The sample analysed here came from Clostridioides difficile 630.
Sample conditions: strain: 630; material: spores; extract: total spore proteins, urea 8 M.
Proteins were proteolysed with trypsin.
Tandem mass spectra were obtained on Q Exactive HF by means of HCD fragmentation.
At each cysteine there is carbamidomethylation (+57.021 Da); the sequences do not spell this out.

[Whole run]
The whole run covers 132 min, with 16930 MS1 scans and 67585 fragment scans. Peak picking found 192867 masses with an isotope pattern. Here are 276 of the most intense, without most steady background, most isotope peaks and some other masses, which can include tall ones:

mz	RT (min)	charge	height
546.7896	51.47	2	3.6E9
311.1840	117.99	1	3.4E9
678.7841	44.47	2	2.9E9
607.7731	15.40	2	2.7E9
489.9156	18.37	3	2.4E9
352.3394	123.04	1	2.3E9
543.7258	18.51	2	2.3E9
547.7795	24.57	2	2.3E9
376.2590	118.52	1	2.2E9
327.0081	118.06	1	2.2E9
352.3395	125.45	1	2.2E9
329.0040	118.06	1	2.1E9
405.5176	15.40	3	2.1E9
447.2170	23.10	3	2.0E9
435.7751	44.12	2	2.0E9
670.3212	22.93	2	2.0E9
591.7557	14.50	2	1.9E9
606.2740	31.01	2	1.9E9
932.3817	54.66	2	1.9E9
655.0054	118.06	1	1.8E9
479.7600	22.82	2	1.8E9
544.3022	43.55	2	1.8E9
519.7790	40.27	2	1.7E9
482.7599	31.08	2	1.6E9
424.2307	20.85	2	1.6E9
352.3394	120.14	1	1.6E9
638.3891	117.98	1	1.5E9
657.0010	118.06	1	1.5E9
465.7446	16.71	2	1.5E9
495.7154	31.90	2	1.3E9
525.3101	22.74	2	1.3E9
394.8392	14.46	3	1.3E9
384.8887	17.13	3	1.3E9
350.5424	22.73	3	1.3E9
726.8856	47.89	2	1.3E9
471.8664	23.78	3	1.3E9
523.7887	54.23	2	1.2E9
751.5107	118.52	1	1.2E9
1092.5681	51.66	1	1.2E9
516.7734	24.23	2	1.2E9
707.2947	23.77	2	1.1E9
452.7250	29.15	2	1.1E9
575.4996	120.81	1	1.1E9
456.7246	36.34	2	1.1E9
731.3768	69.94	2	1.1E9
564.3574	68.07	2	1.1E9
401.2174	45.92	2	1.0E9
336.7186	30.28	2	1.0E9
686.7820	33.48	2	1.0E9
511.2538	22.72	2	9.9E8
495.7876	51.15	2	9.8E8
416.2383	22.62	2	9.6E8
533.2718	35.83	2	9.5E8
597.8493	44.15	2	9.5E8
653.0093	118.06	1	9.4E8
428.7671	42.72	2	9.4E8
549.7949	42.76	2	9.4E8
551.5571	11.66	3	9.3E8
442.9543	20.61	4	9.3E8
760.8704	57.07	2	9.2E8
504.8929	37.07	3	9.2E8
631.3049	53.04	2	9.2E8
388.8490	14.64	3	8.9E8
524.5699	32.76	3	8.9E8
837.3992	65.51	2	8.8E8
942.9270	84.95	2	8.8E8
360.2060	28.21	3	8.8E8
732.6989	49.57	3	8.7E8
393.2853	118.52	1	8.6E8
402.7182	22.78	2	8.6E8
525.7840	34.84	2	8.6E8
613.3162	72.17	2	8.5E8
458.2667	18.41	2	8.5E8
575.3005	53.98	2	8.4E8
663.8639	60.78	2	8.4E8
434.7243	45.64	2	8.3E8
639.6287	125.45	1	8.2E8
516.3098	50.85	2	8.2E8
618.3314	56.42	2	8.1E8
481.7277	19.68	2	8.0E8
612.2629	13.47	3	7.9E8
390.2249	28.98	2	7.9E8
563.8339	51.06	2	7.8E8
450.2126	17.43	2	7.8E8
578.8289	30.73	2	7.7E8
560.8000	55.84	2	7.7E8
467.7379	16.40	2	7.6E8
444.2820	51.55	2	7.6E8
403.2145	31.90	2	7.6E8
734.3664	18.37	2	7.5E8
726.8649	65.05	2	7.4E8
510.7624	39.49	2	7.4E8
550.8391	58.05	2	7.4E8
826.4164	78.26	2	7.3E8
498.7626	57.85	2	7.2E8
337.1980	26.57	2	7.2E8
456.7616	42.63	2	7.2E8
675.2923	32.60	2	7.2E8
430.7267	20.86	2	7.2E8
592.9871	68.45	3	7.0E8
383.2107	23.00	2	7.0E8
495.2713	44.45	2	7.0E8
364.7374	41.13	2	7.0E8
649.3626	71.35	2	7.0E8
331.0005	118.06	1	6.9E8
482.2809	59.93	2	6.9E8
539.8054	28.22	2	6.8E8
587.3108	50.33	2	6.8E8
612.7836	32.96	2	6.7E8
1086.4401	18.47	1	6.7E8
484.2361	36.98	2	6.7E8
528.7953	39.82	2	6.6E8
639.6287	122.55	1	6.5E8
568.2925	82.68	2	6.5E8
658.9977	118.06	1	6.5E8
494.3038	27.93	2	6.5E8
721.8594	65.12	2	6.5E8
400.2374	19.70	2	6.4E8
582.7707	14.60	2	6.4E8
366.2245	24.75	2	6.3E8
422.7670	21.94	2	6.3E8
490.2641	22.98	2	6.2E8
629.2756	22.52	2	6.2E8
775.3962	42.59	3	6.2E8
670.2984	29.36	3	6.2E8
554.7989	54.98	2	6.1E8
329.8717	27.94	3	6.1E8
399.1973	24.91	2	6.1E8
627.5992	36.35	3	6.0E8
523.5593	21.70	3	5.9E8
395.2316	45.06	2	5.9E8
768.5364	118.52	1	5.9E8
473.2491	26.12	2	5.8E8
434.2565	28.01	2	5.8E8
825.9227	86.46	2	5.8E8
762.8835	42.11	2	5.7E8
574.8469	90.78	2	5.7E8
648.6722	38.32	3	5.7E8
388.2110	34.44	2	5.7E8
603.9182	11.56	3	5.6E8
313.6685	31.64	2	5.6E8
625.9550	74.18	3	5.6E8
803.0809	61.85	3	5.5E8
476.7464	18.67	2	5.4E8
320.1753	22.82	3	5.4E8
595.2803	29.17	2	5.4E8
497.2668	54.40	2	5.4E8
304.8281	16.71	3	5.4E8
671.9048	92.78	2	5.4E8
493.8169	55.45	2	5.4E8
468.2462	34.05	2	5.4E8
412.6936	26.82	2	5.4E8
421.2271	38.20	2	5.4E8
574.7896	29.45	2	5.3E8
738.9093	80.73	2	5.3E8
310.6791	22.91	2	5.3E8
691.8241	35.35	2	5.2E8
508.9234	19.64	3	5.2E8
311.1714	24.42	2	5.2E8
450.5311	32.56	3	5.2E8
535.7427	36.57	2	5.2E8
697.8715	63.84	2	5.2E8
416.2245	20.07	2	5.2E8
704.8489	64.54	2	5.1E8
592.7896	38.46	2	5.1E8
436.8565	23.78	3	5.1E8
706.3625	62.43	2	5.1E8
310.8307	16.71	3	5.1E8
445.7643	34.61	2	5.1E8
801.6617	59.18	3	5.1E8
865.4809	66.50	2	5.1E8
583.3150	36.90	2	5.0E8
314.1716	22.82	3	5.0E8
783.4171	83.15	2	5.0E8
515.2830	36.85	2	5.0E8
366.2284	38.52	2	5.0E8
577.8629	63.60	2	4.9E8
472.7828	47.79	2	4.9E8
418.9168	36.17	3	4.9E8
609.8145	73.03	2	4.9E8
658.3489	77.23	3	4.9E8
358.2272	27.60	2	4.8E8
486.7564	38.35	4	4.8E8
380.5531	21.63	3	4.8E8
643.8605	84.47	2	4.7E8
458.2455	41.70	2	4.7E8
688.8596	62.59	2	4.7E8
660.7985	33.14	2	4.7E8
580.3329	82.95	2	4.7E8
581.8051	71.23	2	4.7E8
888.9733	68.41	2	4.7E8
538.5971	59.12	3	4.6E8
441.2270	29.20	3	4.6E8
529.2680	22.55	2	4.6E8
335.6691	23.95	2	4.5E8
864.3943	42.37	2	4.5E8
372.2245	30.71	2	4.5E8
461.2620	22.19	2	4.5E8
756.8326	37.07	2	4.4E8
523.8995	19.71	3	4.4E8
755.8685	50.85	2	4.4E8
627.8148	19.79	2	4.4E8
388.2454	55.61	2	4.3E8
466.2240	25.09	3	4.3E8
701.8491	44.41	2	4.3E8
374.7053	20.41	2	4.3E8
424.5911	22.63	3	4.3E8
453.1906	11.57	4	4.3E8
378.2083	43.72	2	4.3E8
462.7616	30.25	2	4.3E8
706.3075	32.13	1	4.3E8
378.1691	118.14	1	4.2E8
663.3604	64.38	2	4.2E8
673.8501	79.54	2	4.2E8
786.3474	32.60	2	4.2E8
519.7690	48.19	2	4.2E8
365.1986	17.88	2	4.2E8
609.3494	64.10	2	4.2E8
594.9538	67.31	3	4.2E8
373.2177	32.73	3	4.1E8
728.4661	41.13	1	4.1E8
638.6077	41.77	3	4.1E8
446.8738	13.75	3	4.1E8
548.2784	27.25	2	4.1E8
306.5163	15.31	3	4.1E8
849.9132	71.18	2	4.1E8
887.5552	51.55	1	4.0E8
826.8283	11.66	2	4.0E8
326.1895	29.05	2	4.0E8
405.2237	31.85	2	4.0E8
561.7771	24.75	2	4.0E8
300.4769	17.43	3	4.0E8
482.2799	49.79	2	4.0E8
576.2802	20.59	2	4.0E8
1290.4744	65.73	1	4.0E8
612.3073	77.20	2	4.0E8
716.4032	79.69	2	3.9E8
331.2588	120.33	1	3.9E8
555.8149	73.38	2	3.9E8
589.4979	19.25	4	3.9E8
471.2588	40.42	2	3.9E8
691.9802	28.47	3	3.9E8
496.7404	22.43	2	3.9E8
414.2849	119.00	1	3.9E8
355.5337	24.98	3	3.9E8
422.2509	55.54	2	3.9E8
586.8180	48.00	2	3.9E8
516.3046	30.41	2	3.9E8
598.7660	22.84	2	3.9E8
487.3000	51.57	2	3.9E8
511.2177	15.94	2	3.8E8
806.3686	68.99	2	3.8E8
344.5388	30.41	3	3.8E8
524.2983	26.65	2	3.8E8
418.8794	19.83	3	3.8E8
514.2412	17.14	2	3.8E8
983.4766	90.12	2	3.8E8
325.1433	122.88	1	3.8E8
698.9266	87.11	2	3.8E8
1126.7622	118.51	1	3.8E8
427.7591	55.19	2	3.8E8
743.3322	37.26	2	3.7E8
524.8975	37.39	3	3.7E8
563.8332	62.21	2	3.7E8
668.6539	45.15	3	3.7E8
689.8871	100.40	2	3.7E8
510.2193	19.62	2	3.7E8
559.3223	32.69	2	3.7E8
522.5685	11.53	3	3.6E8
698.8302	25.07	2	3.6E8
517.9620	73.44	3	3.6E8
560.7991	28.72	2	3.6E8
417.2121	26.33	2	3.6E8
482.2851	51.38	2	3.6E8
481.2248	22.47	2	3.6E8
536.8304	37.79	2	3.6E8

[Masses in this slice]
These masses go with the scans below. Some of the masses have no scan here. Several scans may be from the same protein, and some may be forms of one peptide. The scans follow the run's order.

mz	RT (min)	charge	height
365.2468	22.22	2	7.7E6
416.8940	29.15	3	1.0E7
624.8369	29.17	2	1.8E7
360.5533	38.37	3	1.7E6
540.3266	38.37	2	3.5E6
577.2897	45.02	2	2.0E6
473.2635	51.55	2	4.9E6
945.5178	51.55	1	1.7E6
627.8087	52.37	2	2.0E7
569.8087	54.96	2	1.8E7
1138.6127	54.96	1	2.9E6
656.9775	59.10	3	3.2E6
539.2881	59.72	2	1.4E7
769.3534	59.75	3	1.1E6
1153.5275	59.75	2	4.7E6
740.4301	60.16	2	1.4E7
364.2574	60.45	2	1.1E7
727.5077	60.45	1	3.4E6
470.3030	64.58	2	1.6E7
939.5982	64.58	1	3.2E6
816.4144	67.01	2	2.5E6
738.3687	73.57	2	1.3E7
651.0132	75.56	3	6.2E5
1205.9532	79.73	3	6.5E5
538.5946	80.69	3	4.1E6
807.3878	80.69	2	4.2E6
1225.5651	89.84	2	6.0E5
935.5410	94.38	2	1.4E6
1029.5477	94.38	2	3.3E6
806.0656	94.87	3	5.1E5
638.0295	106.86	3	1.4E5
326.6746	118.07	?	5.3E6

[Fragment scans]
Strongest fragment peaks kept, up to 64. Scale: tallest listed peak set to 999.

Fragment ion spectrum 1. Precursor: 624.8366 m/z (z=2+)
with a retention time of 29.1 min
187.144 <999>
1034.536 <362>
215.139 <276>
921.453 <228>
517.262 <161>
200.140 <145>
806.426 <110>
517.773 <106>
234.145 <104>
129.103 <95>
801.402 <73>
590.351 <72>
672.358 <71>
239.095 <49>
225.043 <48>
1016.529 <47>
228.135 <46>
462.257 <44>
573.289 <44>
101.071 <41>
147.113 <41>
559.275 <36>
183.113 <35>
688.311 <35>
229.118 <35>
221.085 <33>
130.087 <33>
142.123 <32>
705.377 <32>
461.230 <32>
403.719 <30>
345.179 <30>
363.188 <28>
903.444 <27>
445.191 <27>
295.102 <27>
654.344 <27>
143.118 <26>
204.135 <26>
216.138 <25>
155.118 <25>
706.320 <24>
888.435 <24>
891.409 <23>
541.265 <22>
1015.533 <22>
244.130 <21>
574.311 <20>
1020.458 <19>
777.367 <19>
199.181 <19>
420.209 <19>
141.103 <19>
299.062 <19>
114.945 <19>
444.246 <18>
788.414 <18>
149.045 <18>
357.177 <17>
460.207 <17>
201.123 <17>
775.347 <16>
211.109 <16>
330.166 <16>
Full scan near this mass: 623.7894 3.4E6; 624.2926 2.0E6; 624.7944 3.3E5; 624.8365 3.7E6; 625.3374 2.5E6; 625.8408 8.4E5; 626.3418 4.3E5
Best candidate: TIIDTDKVESK
Conf.: 99%
Other contenders: none in contention
Annotated peaks: 129.103 y1-18, 130.087 y1-17, 147.113 y1, 187.144 a2, 201.123 ID-28 internal, 215.139 b2, 229.118 ID internal, 234.145 y2, 244.130 DK internal, 330.166 IDT internal, 345.179 y3-18, 363.188 y3, 403.719 y7^2+, 444.246 y4-18, 445.191 IDTD internal, 460.207 DTDK internal, 461.230 y8^2+, 462.257 y4, 517.773 y9^2+, 574.311 y10^2+, 590.351 y5, 705.377 y6, 788.414 y7-18, 806.426 y7, 903.444 y8-18, 921.453 y8, 1015.533 b9, 1016.529 y9-18, 1034.536 y9

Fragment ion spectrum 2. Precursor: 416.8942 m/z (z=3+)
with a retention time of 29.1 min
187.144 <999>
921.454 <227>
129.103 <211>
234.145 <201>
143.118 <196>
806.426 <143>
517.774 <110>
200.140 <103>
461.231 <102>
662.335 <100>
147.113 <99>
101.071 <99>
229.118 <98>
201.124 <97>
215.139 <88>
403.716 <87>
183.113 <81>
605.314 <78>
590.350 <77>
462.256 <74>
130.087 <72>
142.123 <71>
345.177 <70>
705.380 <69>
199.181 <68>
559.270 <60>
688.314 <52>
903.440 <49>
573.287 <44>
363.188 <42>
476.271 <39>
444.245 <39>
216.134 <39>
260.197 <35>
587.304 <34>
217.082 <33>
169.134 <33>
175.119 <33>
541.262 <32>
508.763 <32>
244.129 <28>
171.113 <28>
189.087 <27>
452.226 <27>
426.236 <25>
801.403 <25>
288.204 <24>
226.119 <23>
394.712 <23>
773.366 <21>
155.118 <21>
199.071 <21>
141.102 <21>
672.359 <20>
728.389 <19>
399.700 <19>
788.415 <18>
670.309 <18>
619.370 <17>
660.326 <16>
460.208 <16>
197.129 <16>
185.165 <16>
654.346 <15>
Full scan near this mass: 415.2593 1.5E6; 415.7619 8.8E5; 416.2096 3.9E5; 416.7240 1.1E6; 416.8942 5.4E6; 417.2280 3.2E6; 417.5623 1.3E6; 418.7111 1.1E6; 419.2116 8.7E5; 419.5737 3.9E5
Same neutral mass as scan 1, at another charge and at about the same time. The peaks in common include that scan's y4, y5, y6, y7, y7^2+, y8, y8^2+ and y9^2+.
Best candidate: TIIDTDKVESK
Conf.: 99%
Other contenders: none in contention
Annotated peaks: 129.103 y1-18, 130.087 y1-17, 147.113 y1, 187.144 a2, 189.087 DT-28 internal, 197.129 b2-18, 199.071 DT-18 internal, 201.124 ID-28 internal, 215.139 b2, 216.134 y2-18, 217.082 DT internal, 229.118 ID internal, 234.145 y2, 244.129 DK internal, 345.177 y3-18, 363.188 y3, 394.712 y7-18^2+, 403.716 y7^2+, 444.245 y4-18, 452.226 y8-18^2+, 461.231 y8^2+, 462.256 y4, 508.763 y9-18^2+, 517.774 y9^2+, 590.350 y5, 705.380 y6, 788.415 y7-18, 806.426 y7, 903.440 y8-18, 921.454 y8

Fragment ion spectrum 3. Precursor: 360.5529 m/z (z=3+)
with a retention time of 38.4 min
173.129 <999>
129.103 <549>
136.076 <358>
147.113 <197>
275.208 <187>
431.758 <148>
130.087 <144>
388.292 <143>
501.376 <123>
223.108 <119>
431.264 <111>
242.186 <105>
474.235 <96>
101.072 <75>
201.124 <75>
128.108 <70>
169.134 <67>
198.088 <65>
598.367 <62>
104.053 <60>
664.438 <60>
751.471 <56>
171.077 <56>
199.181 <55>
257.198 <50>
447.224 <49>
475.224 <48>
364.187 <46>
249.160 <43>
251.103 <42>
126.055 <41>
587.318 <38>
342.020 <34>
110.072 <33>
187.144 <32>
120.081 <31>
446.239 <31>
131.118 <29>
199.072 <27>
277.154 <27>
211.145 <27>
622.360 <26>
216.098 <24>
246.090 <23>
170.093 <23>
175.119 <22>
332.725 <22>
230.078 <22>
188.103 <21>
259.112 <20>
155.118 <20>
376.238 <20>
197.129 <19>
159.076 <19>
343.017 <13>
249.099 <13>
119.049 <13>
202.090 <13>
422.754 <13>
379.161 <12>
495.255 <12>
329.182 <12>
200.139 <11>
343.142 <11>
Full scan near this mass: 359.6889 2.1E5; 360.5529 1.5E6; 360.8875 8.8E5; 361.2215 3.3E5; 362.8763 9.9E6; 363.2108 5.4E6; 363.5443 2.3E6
Best candidate: SLQSYIIKK
Conf.: 99%
Other contenders: none in contention
Annotated peaks: 101.072 immonium Q, 129.103 y1-18, 130.087 y1-17, 136.076 immonium Y, 147.113 y1, 173.129 a2, 188.103 QS-28 internal, 198.088 QS-18 internal, 201.124 b2, 216.098 QS internal, 223.108 SY-28 internal, 242.186 IK internal, 249.160 YI-28 internal, 251.103 SY internal, 257.198 y2-18, 275.208 y2, 277.154 YI internal, 329.182 b3, 332.725 y5^2+, 364.187 SYI internal, 376.238 y6^2+, 379.161 QSY internal, 388.292 y3, 431.264 y7-18^2+, 431.758 y7-17^2+, 501.376 y4, 664.438 y5, 751.471 y6

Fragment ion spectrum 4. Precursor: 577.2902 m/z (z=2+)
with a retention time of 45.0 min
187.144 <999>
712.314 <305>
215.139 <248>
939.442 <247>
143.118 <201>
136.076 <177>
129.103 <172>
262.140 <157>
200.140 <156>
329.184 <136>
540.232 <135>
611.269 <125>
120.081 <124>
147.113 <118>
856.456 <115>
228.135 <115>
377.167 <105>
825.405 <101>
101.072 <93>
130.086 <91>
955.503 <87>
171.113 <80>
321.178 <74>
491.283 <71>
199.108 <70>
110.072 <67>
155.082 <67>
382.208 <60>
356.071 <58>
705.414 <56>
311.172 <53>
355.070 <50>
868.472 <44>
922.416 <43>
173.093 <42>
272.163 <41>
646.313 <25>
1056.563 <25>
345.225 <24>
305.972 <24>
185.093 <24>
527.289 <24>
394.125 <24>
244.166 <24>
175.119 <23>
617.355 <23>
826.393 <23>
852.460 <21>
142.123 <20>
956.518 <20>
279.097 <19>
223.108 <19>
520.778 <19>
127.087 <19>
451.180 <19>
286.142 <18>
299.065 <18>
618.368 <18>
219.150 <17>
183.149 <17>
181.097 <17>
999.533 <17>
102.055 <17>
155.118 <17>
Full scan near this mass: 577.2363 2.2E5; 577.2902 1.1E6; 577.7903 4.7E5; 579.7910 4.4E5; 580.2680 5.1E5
Best candidate: TLNITAYDDK
Conf.: 99%
Other contenders: none in contention
Annotated peaks: 129.103 y1-18, 130.086 y1-17, 136.076 immonium Y, 147.113 y1, 155.082 TA-18 internal, 173.093 TA internal, 187.144 a2, 200.140 LN-28 internal, 215.139 b2, 228.135 LN internal, 262.140 y2, 279.097 YD internal, 311.172 b3-18, 329.184 b3, 377.167 y3, 394.125 YDD internal, 451.180 TAYD internal, 540.232 y4, 611.269 y5, 712.314 y6, 825.405 y7, 922.416 y8-17, 939.442 y8

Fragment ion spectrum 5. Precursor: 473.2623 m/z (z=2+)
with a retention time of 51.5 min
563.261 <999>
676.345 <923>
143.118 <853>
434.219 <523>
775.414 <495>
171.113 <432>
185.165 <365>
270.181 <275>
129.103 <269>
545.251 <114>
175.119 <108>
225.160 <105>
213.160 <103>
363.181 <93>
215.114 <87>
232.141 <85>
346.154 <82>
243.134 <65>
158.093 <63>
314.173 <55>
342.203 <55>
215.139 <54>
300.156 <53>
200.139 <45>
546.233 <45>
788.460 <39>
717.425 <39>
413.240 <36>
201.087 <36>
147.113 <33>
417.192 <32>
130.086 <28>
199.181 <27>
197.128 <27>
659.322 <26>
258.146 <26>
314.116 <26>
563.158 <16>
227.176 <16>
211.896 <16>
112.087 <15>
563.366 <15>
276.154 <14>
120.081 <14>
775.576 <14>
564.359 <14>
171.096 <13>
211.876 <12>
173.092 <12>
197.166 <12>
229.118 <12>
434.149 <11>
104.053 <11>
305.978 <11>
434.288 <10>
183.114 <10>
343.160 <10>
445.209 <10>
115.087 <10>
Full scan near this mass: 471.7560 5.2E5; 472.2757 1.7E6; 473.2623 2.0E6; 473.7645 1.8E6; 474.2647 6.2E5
Best candidate: GIVIEAMGR
Conf.: 99%
Other contenders: none in contention
Annotated peaks: 104.053 immonium M, 112.087 immonium R-17, 143.118 a2, 158.093 y1-17, 171.113 b2, 173.092 EA-28 internal, 175.119 y1, 185.165 IV-28 internal, 201.087 EA internal, 213.160 IV internal, 215.114 y2-17, 215.139 IE-28 internal, 232.141 y2, 243.134 IE internal, 270.181 b3, 314.173 IEA internal, 342.203 VIE internal, 346.154 y3-17, 363.181 y3, 413.240 VIEA internal, 417.192 y4-17, 434.219 y4, 445.209 IEAM internal, 545.251 y5-18, 546.233 y5-17, 563.261 y5, 659.322 y6-17, 676.345 y6, 775.414 y7

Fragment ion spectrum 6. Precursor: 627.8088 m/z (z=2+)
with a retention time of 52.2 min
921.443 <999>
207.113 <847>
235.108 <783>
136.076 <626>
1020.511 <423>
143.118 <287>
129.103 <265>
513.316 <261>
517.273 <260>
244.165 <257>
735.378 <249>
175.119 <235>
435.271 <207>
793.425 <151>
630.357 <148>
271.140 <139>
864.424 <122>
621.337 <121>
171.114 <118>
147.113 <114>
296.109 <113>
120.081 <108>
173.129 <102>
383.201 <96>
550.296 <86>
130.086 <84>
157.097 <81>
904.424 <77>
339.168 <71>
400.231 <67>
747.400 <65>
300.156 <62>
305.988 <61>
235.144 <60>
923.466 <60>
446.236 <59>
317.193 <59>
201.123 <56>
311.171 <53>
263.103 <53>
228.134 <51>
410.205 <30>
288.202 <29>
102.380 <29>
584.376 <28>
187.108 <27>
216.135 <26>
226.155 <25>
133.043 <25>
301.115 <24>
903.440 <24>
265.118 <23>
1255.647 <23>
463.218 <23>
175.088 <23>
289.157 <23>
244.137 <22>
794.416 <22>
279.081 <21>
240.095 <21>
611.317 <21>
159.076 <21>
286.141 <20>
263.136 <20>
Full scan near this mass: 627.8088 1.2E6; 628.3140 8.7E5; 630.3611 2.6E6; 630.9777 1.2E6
Best candidate: AYVGENADFIR
Conf.: 99%
Other contenders: none in contention
Annotated peaks: 120.081 immonium F, 129.103 VG-28 internal, 136.076 immonium Y, 157.097 VG internal, 175.119 y1, 207.113 a2, 235.108 b2, 263.103 DF internal, 286.141 VGE internal, 288.202 y2, 301.115 GEN internal, 311.171 y5^2+, 435.271 y3, 550.296 y4, 621.337 y5, 735.378 y6, 864.424 y7, 903.440 y8-18, 904.424 y8-17, 921.443 y8, 1020.511 y9

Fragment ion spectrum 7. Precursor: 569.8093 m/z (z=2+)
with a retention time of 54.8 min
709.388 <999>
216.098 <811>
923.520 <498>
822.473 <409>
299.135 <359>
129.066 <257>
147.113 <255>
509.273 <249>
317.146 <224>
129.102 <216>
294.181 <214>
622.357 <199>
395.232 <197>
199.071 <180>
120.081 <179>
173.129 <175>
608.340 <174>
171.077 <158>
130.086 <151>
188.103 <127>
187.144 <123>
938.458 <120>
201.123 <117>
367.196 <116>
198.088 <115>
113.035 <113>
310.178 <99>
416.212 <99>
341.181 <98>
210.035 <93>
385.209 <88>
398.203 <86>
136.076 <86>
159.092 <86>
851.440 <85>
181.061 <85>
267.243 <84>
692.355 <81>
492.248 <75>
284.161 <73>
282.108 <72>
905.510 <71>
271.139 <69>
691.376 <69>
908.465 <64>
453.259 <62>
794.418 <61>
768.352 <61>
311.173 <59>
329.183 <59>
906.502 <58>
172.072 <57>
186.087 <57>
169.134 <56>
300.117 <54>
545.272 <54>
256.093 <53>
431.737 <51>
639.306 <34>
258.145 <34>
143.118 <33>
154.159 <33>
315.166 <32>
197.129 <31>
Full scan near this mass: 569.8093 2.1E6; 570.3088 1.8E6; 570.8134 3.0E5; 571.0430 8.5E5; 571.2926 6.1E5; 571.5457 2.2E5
Best candidate: TNTLSLNTFK
Conf.: 99%
Other contenders: none in contention
Annotated peaks: 120.081 immonium F, 129.102 y1-18, 130.086 y1-17, 147.113 y1, 173.129 LS-28 internal, 188.103 a2, 198.088 b2-18, 199.071 b2-17, 201.123 LS internal, 216.098 b2, 294.181 y2, 299.135 b3-18, 300.117 b3-17, 311.173 NTL-18 internal, 315.166 SLN internal, 317.146 b3, 329.183 NTL internal, 395.232 y3, 416.212 NTLS internal, 453.259 y8-18^2+, 492.248 y4-17, 509.273 y4, 622.357 y5, 691.376 y6-18, 709.388 y6, 822.473 y7, 905.510 y8-18, 906.502 y8-17, 923.520 y8

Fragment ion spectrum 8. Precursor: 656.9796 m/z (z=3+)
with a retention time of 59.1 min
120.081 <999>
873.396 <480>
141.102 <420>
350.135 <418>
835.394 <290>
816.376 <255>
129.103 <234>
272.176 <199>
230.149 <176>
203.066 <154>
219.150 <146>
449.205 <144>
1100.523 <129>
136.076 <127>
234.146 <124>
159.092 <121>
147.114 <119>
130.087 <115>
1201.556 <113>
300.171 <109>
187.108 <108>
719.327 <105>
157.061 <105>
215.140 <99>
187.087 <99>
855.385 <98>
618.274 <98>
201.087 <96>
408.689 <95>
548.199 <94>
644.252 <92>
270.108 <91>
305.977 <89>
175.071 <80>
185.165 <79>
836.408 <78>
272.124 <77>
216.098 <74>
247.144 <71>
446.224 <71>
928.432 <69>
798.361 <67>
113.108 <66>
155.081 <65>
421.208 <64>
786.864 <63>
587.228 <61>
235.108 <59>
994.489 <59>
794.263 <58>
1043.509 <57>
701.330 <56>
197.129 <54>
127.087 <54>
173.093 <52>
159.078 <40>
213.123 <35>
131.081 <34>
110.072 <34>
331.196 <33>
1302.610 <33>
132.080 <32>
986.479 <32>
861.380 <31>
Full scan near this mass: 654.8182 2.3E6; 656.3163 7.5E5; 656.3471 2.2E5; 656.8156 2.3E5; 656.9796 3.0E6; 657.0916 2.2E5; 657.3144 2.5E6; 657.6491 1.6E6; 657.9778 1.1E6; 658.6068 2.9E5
Best candidate: IWPGDYDMDKTQTALSK
Conf.: 80%
Other contenders: none in contention
Annotated peaks: 129.103 y1-18, 130.087 y1-17, 136.076 immonium Y, 147.114 y1, 159.092 immonium W, 234.146 y2, 272.176 a2, 300.171 b2, 786.864 y14^2+, 835.394 y15^2+, 928.432 y16^2+

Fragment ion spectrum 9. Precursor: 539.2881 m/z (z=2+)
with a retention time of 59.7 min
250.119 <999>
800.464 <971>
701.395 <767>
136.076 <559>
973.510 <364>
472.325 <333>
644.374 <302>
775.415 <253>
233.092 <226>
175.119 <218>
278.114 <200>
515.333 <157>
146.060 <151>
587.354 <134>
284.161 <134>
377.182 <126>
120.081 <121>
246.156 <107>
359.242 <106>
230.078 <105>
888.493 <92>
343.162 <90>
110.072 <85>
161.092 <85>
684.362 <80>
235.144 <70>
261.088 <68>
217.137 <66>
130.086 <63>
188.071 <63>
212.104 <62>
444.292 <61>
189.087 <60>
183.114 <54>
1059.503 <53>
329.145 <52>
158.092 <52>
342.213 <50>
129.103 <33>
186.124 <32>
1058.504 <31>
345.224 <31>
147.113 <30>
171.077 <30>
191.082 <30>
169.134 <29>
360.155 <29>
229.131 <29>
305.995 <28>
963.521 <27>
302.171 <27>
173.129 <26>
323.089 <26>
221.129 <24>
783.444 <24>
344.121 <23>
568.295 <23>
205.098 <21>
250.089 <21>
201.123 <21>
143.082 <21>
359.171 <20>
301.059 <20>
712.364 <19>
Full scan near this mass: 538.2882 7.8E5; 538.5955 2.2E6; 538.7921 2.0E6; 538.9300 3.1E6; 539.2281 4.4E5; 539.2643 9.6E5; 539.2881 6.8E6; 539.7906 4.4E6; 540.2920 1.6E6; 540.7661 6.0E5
Best candidate: NYVNDLLAR
Conf.: 99%
Other contenders: none in contention
Annotated peaks: 136.076 immonium Y, 158.092 y1-17, 175.119 y1, 229.131 y2-17, 230.078 ND internal, 246.156 y2, 250.119 a2, 261.088 b2-17, 278.114 b2, 329.145 VND internal, 342.213 y3-17, 343.162 NDL internal, 359.171 b3-18, 359.242 y3, 360.155 b3-17, 377.182 b3, 472.325 y4, 587.354 y5, 684.362 y6-17, 701.395 y6, 783.444 y7-17, 800.464 y7, 963.521 y8

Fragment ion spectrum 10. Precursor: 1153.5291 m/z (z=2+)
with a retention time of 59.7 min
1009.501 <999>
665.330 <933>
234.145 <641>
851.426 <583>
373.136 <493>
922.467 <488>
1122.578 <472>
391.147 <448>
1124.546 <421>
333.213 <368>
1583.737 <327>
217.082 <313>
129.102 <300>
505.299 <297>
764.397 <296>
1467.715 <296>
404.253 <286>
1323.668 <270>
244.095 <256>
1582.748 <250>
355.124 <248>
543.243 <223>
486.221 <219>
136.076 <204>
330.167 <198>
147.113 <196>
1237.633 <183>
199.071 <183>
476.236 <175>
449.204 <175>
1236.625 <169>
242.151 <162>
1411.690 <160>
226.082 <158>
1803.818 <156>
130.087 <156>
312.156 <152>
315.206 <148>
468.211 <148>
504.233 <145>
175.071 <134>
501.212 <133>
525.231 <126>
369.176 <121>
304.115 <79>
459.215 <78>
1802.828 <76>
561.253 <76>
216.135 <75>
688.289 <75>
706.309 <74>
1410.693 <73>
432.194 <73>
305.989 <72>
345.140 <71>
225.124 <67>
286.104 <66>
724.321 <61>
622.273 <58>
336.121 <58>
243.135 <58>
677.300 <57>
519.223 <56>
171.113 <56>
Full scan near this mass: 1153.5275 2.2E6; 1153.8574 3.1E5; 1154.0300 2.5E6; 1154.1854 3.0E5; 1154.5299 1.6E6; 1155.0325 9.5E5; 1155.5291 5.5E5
Best candidate: SSSELGYDGSSNLSASVCTAVSK
Conf.: 99%
Other contenders: none in contention
Annotated peaks: 129.102 y1-18, 130.087 y1-17, 136.076 immonium Y, 147.113 y1, 171.113 LG internal, 175.071 b2, 199.071 SE-18 internal, 216.135 y2-18, 217.082 SE internal, 225.124 EL-18 internal, 234.145 y2, 243.135 EL internal, 244.095 b3-18, 286.104 SSE-18 internal, 304.115 SSE internal, 312.156 SEL-18 internal, 315.206 y3-18, 330.167 SEL internal, 333.213 y3, 336.121 GYD internal, 373.136 b4-18, 391.147 b4, 404.253 y4, 432.194 VCTA internal, 449.204 LGYD internal, 476.236 a5, 486.221 b5-18, 504.233 b5, 505.299 y5, 543.243 b6-18, 561.253 b6, 665.330 y6, 706.309 b7-18, 724.321 b7, 764.397 y7, 851.426 y8, 922.467 y9, 1009.501 y10, 1122.578 y11, 1236.625 y12, 1237.633 y12 isotope, 1323.668 y13, 1410.693 y14, 1467.715 y15, 1582.748 y16, 1802.828 y18, 1803.818 y18 isotope

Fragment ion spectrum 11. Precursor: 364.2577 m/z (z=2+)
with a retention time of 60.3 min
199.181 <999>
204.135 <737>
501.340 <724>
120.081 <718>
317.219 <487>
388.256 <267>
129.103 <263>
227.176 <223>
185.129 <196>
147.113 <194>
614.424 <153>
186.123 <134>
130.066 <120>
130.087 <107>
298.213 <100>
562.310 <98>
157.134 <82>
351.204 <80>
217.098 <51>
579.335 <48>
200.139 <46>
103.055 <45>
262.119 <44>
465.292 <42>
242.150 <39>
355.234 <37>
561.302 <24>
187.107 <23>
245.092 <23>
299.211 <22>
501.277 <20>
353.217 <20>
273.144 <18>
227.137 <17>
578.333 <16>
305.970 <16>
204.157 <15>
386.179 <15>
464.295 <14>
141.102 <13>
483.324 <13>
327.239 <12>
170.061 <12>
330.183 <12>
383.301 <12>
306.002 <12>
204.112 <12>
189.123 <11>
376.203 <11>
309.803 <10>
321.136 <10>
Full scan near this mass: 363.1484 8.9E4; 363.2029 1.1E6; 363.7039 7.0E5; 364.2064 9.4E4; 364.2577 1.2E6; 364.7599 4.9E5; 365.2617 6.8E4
Best candidate: LILALGK
Conf.: 99%
Other contenders: none in contention
Annotated peaks: 129.103 y1-18, 130.087 y1-17, 147.113 y1, 157.134 LA-28 internal, 185.129 LA internal, 186.123 y2-18, 187.107 y2-17, 199.181 a2, 204.135 y2, 227.176 b2, 242.150 ALG internal, 298.213 ILA internal, 299.211 y3-18, 317.219 y3, 355.234 LALG internal, 388.256 y4, 501.340 y5, 614.424 y6

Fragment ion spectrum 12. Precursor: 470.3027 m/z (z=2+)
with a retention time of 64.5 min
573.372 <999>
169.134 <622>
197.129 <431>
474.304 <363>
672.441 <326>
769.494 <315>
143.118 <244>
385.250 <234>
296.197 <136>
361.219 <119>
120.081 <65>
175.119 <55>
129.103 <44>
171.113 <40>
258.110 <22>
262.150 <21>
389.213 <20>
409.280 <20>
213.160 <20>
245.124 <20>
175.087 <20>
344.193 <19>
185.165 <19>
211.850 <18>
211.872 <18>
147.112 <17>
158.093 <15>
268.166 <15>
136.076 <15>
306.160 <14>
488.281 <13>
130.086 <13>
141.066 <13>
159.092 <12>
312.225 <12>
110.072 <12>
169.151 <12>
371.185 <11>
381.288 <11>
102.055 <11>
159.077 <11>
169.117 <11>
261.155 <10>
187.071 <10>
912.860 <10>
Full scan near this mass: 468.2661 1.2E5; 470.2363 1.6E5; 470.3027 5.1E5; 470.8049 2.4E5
Best candidate: GLPVVIVSR
Conf.: 99%
Other contenders: none in contention
Annotated peaks: 143.118 a2, 158.093 y1-17, 169.134 PV-28 internal, 171.113 b2, 175.119 y1, 185.165 VI-28 internal, 197.129 PV internal, 213.160 VI internal, 245.124 y2-17, 262.150 y2, 268.166 b3, 296.197 PVV internal, 344.193 y3-17, 361.219 y3, 385.250 y7^2+, 409.280 LPVV internal, 474.304 y4, 573.372 y5, 672.441 y6, 769.494 y7

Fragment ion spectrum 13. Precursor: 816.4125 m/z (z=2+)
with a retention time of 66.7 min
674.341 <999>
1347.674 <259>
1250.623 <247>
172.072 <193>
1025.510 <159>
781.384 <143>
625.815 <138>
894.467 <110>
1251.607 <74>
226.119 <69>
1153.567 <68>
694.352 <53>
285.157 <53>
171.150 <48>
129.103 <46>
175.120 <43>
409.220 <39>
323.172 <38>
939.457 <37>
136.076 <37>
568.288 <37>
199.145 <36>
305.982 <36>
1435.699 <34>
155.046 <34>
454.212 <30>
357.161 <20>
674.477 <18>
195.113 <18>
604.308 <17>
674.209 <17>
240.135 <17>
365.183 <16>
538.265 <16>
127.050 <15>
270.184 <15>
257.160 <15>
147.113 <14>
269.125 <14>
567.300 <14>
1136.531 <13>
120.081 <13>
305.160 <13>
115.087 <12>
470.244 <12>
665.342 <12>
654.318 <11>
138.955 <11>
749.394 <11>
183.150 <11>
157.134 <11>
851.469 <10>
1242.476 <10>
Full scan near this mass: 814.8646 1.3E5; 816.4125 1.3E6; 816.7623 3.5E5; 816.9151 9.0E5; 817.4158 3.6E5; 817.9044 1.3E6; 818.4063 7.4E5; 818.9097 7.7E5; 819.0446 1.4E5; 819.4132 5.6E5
Best candidate: GNIPPQMLSGVEYAR
Conf.: 99%
Other contenders: none in contention
Annotated peaks: 136.076 immonium Y, 155.046 b2-17, 172.072 b2, 175.120 y1, 195.113 PP internal, 226.119 PQ internal, 257.160 a3, 285.157 b3, 323.172 PPQ internal, 357.161 PQM internal, 365.183 b4-17, 409.220 y3, 454.212 PPQM internal, 470.244 PQML internal, 538.265 y4, 567.300 PPQML internal, 568.288 y10-18^2+, 625.815 y11^2+, 674.341 y12^2+, 694.352 y6, 781.384 y7, 894.467 y8, 1025.510 y9, 1153.567 y10, 1250.623 y11, 1347.674 y12

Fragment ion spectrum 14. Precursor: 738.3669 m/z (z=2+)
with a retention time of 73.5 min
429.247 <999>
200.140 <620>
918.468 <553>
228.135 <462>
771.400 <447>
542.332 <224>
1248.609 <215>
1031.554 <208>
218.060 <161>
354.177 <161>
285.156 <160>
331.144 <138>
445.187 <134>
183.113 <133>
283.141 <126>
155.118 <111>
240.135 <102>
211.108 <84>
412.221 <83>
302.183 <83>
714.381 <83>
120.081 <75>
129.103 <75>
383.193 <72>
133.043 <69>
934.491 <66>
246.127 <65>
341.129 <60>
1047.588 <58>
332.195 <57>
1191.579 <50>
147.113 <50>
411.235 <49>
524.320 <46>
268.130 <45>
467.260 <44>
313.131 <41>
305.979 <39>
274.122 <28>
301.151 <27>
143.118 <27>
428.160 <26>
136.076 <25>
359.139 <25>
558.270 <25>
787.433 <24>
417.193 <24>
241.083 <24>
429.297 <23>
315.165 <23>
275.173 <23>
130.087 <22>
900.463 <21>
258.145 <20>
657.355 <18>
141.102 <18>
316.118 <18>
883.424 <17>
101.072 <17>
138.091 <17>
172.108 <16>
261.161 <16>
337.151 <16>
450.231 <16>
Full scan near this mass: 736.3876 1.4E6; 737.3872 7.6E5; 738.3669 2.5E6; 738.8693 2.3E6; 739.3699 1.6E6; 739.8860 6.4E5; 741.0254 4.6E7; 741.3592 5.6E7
Best candidate: NLGCIFGGDLPGQK
Conf.: 99%
Other contenders: none in contention
Annotated peaks: 101.072 immonium Q, 120.081 immonium F, 129.103 y1-18, 130.087 y1-17, 133.043 immonium C(cam), 147.113 y1, 200.140 a2, 211.108 b2-17, 218.060 GC internal, 228.135 b2, 246.127 CI-28 internal, 258.145 y2-17, 261.161 IF internal, 268.130 b3-17, 274.122 CI internal, 275.173 y2, 283.141 PGQ internal, 285.156 b3, 315.165 y3-17, 331.144 LGC internal, 332.195 y3, 383.193 GDLP internal, 411.235 y4-18, 412.221 y4-17, 417.193 a4, 428.160 b4-17, 429.247 y4, 445.187 b4, 542.332 y5, 558.270 b5, 657.355 y6, 714.381 y7, 771.400 y8, 900.463 y9-18, 918.468 y9, 1031.554 y10, 1191.579 y11, 1248.609 y12

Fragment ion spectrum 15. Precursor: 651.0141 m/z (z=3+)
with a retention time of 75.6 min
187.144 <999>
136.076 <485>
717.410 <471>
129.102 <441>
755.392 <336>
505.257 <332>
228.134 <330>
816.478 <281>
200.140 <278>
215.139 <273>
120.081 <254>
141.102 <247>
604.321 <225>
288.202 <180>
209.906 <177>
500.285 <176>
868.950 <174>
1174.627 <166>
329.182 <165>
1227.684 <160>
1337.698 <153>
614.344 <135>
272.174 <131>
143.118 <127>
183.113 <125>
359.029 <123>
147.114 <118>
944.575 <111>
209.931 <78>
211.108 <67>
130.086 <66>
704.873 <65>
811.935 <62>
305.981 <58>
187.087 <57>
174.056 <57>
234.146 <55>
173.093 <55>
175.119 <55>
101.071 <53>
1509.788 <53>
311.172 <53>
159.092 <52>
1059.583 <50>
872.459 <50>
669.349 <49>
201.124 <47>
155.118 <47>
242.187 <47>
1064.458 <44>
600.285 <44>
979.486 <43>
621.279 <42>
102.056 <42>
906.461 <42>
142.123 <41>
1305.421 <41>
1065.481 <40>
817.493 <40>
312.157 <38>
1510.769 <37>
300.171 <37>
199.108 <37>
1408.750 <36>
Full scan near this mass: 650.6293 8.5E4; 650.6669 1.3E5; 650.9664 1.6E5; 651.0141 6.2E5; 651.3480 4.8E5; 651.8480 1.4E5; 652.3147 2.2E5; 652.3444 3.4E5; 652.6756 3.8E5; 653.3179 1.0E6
Relative to scan 4, the neutral mass is about 797.45 Da heavier. Recurring here: that scan's b2 and b3. Moved by the same mass: that scan's y1 to 944.575 (y8 here), y2 to 1059.583 (y9 here), y3 to 1174.627 (y10 here), y4 to 1337.698 (y11 here), y5 to 1408.750 (y12 here).
Best candidate: TLNITAYDDKVLVGCLR
Conf.: 99%
Other contenders: none in contention
Annotated peaks: 136.076 immonium Y, 173.093 TA internal, 175.119 y1, 187.144 a2, 200.140 LN-28 internal, 215.139 b2, 228.134 LN internal, 288.202 y2, 311.172 b3-18, 312.157 b3-17, 329.182 b3, 505.257 y4, 604.321 y5, 614.344 b6, 669.349 y11^2+, 704.873 y12^2+, 717.410 y6, 755.392 y13^2+, 811.935 y14^2+, 816.478 y7, 868.950 y15^2+, 944.575 y8, 1059.583 y9, 1174.627 y10, 1337.698 y11, 1408.750 y12, 1509.788 y13

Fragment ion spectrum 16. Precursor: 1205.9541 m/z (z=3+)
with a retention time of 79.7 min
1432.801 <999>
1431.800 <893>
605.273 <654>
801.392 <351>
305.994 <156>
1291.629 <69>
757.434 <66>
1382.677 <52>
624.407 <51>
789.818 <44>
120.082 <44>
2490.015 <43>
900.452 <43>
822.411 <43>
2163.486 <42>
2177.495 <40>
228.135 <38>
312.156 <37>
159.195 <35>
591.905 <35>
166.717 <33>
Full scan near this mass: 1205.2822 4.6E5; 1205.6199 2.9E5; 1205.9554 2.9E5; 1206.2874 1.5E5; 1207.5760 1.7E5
Best candidate: none found

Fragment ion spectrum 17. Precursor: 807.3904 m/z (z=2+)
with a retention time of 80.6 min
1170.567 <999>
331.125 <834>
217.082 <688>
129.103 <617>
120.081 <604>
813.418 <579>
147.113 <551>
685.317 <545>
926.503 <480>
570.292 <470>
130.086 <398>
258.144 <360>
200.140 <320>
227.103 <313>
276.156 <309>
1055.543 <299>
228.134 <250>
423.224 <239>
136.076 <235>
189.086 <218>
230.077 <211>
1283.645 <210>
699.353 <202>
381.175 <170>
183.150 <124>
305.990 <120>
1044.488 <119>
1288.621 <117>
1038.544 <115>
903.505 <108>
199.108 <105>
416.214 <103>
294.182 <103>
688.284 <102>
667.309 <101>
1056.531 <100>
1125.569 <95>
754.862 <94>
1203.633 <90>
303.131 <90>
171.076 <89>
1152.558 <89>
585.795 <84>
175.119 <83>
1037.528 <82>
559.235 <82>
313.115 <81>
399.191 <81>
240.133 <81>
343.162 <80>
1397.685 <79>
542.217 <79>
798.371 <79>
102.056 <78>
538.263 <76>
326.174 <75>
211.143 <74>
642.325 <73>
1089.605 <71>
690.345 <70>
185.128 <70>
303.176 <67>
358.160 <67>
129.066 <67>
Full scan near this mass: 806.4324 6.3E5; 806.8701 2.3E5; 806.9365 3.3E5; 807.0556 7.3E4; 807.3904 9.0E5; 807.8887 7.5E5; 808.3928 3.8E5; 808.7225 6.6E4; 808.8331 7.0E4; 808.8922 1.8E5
Best candidate: TDNLDEIKDFFEK
Conf.: 99%
Other contenders: none in contention
Annotated peaks: 102.056 immonium E, 120.081 immonium F, 129.103 y1-18, 130.086 y1-17, 147.113 y1, 189.086 a2, 200.140 NL-28 internal, 217.082 b2, 228.134 NL internal, 230.077 DN internal, 258.144 y2-18, 276.156 y2, 303.131 a3, 313.115 b3-18, 331.125 b3, 343.162 DNL internal, 358.160 LDE internal, 423.224 y3, 538.263 KDFF internal, 559.235 b5, 570.292 y4, 585.795 y9^2+, 642.325 y10^2+, 667.309 y5-18, 685.317 y5, 688.284 b6, 690.345 y11-18^2+, 699.353 y11^2+, 813.418 y6, 926.503 y7, 1037.528 y8-18, 1044.488 b9, 1055.543 y8, 1152.558 y9-18, 1170.567 y9, 1283.645 y10, 1397.685 y11

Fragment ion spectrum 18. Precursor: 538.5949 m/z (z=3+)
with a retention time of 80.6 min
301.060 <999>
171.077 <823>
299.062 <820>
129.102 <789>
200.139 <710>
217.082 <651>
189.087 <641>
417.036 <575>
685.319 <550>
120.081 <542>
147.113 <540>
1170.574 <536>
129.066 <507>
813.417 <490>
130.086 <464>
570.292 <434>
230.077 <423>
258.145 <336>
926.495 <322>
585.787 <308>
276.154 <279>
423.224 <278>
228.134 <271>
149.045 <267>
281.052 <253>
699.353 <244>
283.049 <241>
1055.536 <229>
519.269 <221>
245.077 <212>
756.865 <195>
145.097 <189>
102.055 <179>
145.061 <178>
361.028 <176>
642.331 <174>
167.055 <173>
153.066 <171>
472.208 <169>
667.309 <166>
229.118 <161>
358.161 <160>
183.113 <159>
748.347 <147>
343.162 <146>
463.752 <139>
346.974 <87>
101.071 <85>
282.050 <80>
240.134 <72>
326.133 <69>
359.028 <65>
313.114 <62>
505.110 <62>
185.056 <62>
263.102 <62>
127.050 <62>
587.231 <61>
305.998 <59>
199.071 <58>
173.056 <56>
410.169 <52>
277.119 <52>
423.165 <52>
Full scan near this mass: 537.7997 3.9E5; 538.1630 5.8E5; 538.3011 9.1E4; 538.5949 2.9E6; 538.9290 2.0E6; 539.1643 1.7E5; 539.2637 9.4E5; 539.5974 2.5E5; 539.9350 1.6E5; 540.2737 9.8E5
Same neutral mass as scan 17, at another charge and at about the same time. The peaks in common include that scan's y5, y6, y7, y8, y9, y9^2+, y10^2+ and y11^2+.
Best candidate: TDNLDEIKDFFEK
Conf.: 99%
Other contenders: none in contention
Annotated peaks: 102.055 immonium E, 120.081 immonium F, 129.102 y1-18, 130.086 y1-17, 147.113 y1, 189.087 a2, 199.071 b2-18, 200.139 NL-28 internal, 217.082 b2, 228.134 NL internal, 229.118 LD internal, 230.077 DN internal, 245.077 DE internal, 258.145 y2-18, 263.102 DF internal, 276.154 y2, 277.119 FE internal, 313.114 b3-18, 343.162 y5^2+, 358.161 LDE internal, 410.169 DFF internal, 423.224 y3, 463.752 y7^2+, 519.269 y8-18^2+, 570.292 y4, 585.787 y9^2+, 642.331 y10^2+, 667.309 y5-18, 685.319 y5, 699.353 y11^2+, 748.347 y12-17^2+, 756.865 y12^2+, 813.417 y6, 926.495 y7, 1055.536 y8, 1170.574 y9

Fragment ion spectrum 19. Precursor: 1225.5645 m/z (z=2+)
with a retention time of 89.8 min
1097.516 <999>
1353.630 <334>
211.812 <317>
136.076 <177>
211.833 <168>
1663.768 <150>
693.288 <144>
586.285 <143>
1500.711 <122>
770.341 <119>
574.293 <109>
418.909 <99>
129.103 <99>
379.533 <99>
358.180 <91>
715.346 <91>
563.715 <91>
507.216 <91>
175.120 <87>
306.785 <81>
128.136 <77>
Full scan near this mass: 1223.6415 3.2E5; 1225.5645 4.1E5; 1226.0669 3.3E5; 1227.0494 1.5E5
Best candidate: ENTPTMLYFGAQPGVEEFYEK
Conf.: 90%
Other contenders: none in contention
Annotated peaks: 129.103 y1-18, 136.076 immonium Y, 586.285 y4, 715.346 y5, 770.341 b7-17, 1097.516 b9, 1353.630 b12, 1500.711 y13, 1663.768 y14

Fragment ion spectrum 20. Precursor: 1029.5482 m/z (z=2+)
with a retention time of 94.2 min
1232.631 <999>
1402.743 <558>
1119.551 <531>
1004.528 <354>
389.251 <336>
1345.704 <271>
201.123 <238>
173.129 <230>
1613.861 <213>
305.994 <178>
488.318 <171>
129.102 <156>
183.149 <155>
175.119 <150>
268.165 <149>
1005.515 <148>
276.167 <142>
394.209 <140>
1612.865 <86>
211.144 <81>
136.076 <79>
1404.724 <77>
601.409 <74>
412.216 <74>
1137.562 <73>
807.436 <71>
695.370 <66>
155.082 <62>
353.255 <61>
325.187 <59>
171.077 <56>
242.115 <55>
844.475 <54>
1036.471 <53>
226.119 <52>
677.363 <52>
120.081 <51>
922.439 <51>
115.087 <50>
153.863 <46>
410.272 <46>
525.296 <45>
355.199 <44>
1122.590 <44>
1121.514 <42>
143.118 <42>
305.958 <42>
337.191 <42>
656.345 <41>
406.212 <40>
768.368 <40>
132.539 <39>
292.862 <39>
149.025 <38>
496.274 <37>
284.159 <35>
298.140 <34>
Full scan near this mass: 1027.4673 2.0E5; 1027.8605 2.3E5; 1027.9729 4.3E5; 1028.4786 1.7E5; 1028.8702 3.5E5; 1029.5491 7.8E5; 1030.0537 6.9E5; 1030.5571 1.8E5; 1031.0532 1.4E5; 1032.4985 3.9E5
Best candidate: SLTSGPLGIIDCNELVLTR
Conf.: 99%
Other contenders: none in contention
Annotated peaks: 155.082 GP internal, 173.129 a2, 175.119 y1, 183.149 PL-28 internal, 201.123 b2, 211.144 PL internal, 242.115 SGP internal, 268.165 GPL internal, 276.167 y2, 284.159 b3-18, 325.187 GPLG internal, 355.199 SGPL internal, 389.251 y3, 488.318 y4, 601.409 y5, 695.370 b8-18, 844.475 y7, 1004.528 y8, 1119.551 y9, 1232.631 y10, 1345.704 y11, 1402.743 y12, 1612.865 y14

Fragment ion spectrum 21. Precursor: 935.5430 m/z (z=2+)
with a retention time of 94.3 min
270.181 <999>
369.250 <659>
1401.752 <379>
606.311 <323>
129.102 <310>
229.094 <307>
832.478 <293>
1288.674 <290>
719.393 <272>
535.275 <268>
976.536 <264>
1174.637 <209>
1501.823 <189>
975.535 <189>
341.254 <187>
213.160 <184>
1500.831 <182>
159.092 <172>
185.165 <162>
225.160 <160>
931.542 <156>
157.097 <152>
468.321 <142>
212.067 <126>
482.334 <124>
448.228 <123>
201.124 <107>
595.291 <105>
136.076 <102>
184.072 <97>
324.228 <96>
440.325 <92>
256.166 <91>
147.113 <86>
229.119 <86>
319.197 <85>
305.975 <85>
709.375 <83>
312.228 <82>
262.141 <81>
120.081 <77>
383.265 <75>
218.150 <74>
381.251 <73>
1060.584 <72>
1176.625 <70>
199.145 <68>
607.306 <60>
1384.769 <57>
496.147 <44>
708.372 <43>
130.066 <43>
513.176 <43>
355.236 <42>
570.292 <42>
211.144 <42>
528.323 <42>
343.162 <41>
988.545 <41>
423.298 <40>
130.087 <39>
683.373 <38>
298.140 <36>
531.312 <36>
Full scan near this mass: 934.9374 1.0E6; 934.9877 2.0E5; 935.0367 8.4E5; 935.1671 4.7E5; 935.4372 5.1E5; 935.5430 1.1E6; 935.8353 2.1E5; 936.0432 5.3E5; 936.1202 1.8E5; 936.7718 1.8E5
Best candidate: GVLVVLNNEVLLASEATK at M+1
Conf.: 98%
Other contenders: none in contention
Annotated peaks: 129.102 a2, 130.087 y1-17, 147.113 y1, 157.097 b2, 185.165 VL-28 internal, 199.145 VV internal, 201.124 EV-28 internal, 213.160 VL internal, 229.094 NN internal, 229.119 EV internal, 270.181 b3, 312.228 VLV internal, 319.197 y3, 341.254 a4, 343.162 NEV internal, 369.250 b4, 440.325 a5, 468.321 b5, 535.275 y5, 606.311 y6, 719.393 y7, 832.478 y8, 931.542 y9, 1060.584 y10, 1174.637 y11, 1288.674 y12, 1401.752 y13, 1500.831 y14, 1501.823 y14 isotope

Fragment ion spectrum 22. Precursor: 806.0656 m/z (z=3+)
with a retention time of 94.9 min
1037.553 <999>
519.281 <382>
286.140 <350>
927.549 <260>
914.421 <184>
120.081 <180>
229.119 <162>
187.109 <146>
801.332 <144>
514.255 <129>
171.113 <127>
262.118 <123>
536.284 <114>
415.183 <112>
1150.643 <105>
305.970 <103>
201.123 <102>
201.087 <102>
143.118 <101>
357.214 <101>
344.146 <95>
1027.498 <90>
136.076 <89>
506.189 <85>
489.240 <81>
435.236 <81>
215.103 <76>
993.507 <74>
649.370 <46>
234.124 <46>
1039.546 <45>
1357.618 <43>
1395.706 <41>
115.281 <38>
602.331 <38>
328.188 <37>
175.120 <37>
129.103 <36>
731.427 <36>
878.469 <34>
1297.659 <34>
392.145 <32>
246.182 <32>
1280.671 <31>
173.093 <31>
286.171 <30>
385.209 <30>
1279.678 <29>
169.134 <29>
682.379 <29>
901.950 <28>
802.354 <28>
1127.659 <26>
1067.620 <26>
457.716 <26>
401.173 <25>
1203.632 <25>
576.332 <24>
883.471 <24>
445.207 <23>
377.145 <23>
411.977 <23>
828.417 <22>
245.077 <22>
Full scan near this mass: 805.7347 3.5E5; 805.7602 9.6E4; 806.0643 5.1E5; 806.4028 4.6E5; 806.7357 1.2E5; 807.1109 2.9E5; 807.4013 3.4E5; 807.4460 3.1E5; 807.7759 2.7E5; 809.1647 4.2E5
Best candidate: VADVEVFNFDEIPGPHITPYR at M+1
Conf.: 85%
Other contenders: VADVEVFN[Deamidated]FDEIPGPHITPYR [5%]
The extra dalton could be deamidation or an isotope peak.
Annotated peaks (best match): 120.081 immonium F, 136.076 immonium Y, 143.118 a2, 171.113 b2, 175.120 y1, 187.109 DV-28 internal, 201.123 VE-28 internal, 215.103 DV internal, 229.119 VE internal, 234.124 FN-28 internal, 245.077 DE internal, 262.118 FN internal, 286.140 b3, 328.188 VEV internal, 344.146 DVE internal, 357.214 a4, 377.145 NFD internal, 385.209 b4, 392.145 FDE internal, 415.183 ADVE internal, 435.236 y3, 506.189 NFDE internal, 514.255 b5, 519.281 y9^2+, 536.284 y4, 649.370 y5, 828.417 y14^2+, 883.471 y7, 901.950 y15^2+, 1037.553 y9, 1150.643 y10, 1279.678 y11, 1280.671 y11 isotope

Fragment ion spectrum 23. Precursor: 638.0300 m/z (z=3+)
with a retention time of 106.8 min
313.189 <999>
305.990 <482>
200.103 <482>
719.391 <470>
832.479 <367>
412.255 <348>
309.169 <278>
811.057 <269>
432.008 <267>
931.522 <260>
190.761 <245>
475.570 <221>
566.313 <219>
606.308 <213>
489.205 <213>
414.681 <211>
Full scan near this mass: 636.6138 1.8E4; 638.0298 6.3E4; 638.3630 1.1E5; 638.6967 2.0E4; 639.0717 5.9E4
Best candidate: [Carbamyl]-GVLVVLNNEVLLASEATK
Conf.: 40%
Other contenders: none in contention
Annotated peaks: 200.103 b2, 313.189 b3, 412.255 b4, 606.308 y6, 719.391 y7, 832.479 y8

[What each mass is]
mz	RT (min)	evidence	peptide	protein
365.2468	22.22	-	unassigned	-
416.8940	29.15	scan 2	TIIDTDKVESK	ansB
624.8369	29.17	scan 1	TIIDTDKVESK	ansB
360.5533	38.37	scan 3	SLQSYIIKK	Acyl-CoA N-acyltransferase (Q18AK7)
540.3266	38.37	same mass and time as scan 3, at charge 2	SLQSYIIKK	Acyl-CoA N-acyltransferase (Q18AK7)
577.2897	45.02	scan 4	TLNITAYDDK	Acyl-CoA N-acyltransferase (Q18AK7)
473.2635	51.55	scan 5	GIVIEAMGR	ansB
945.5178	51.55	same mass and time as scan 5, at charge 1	GIVIEAMGR	ansB
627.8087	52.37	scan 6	AYVGENADFIR	ansB
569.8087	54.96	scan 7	TNTLSLNTFK	ansB
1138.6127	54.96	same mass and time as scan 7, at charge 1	TNTLSLNTFK	ansB
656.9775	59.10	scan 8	IWPGDYDMDKTQTALSK (uncertain)	Acyl-CoA N-acyltransferase (Q18AK7), if the peptide is right
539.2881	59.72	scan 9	NYVNDLLAR	ansB
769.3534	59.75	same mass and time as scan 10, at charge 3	SSSELGYDGSSNLSASVCTAVSK	ansB
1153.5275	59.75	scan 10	SSSELGYDGSSNLSASVCTAVSK	ansB
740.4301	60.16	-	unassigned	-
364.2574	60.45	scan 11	LILALGK	ansB
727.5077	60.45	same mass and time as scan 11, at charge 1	LILALGK	ansB
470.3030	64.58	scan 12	GLPVVIVSR	ansB
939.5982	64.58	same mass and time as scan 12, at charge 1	GLPVVIVSR	ansB
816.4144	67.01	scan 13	GNIPPQMLSGVEYAR	ansB
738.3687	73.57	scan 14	NLGCIFGGDLPGQK	ansB
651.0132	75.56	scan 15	TLNITAYDDKVLVGCLR	Acyl-CoA N-acyltransferase (Q18AK7)
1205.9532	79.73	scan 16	unassigned	-
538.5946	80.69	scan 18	TDNLDEIKDFFEK	ansB
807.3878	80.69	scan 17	TDNLDEIKDFFEK	ansB
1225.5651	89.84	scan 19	ENTPTMLYFGAQPGVEEFYEK	Acyl-CoA N-acyltransferase (Q18AK7)
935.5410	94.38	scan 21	GVLVVLNNEVLLASEATK at M+1	ansB
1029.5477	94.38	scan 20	SLTSGPLGIIDCNELVLTR	ansB
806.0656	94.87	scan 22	VADVEVFNFDEIPGPHITPYR at M+1	ansB
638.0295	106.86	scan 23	[Carbamyl]-GVLVVLNNEVLLASEATK (only a guess)	ansB, if the peptide is right
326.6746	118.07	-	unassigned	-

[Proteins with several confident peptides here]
- Scans 1, 2, 5, 6, 7, 9, 10, 11, 12, 13, 14, 17, 18, 20, 21 and 22: 14 peptides of asparaginase (ansB, Q182K2). These scans cover residues 46-66, 72-80, 120-142, 148-194, 200-210, 216-226, 235-258, 261-269, 290-303 and 308-327 of its 331 residues. Scan 23 may belong here too.
- Scans 3, 4, 15 and 19: 4 peptides of Acyl-CoA N-acyltransferase (CD630_10060, Q18AK7). These scans cover residues 40-56, 91-111 and 117-125 of its 129 residues. Scan 8 may belong here too.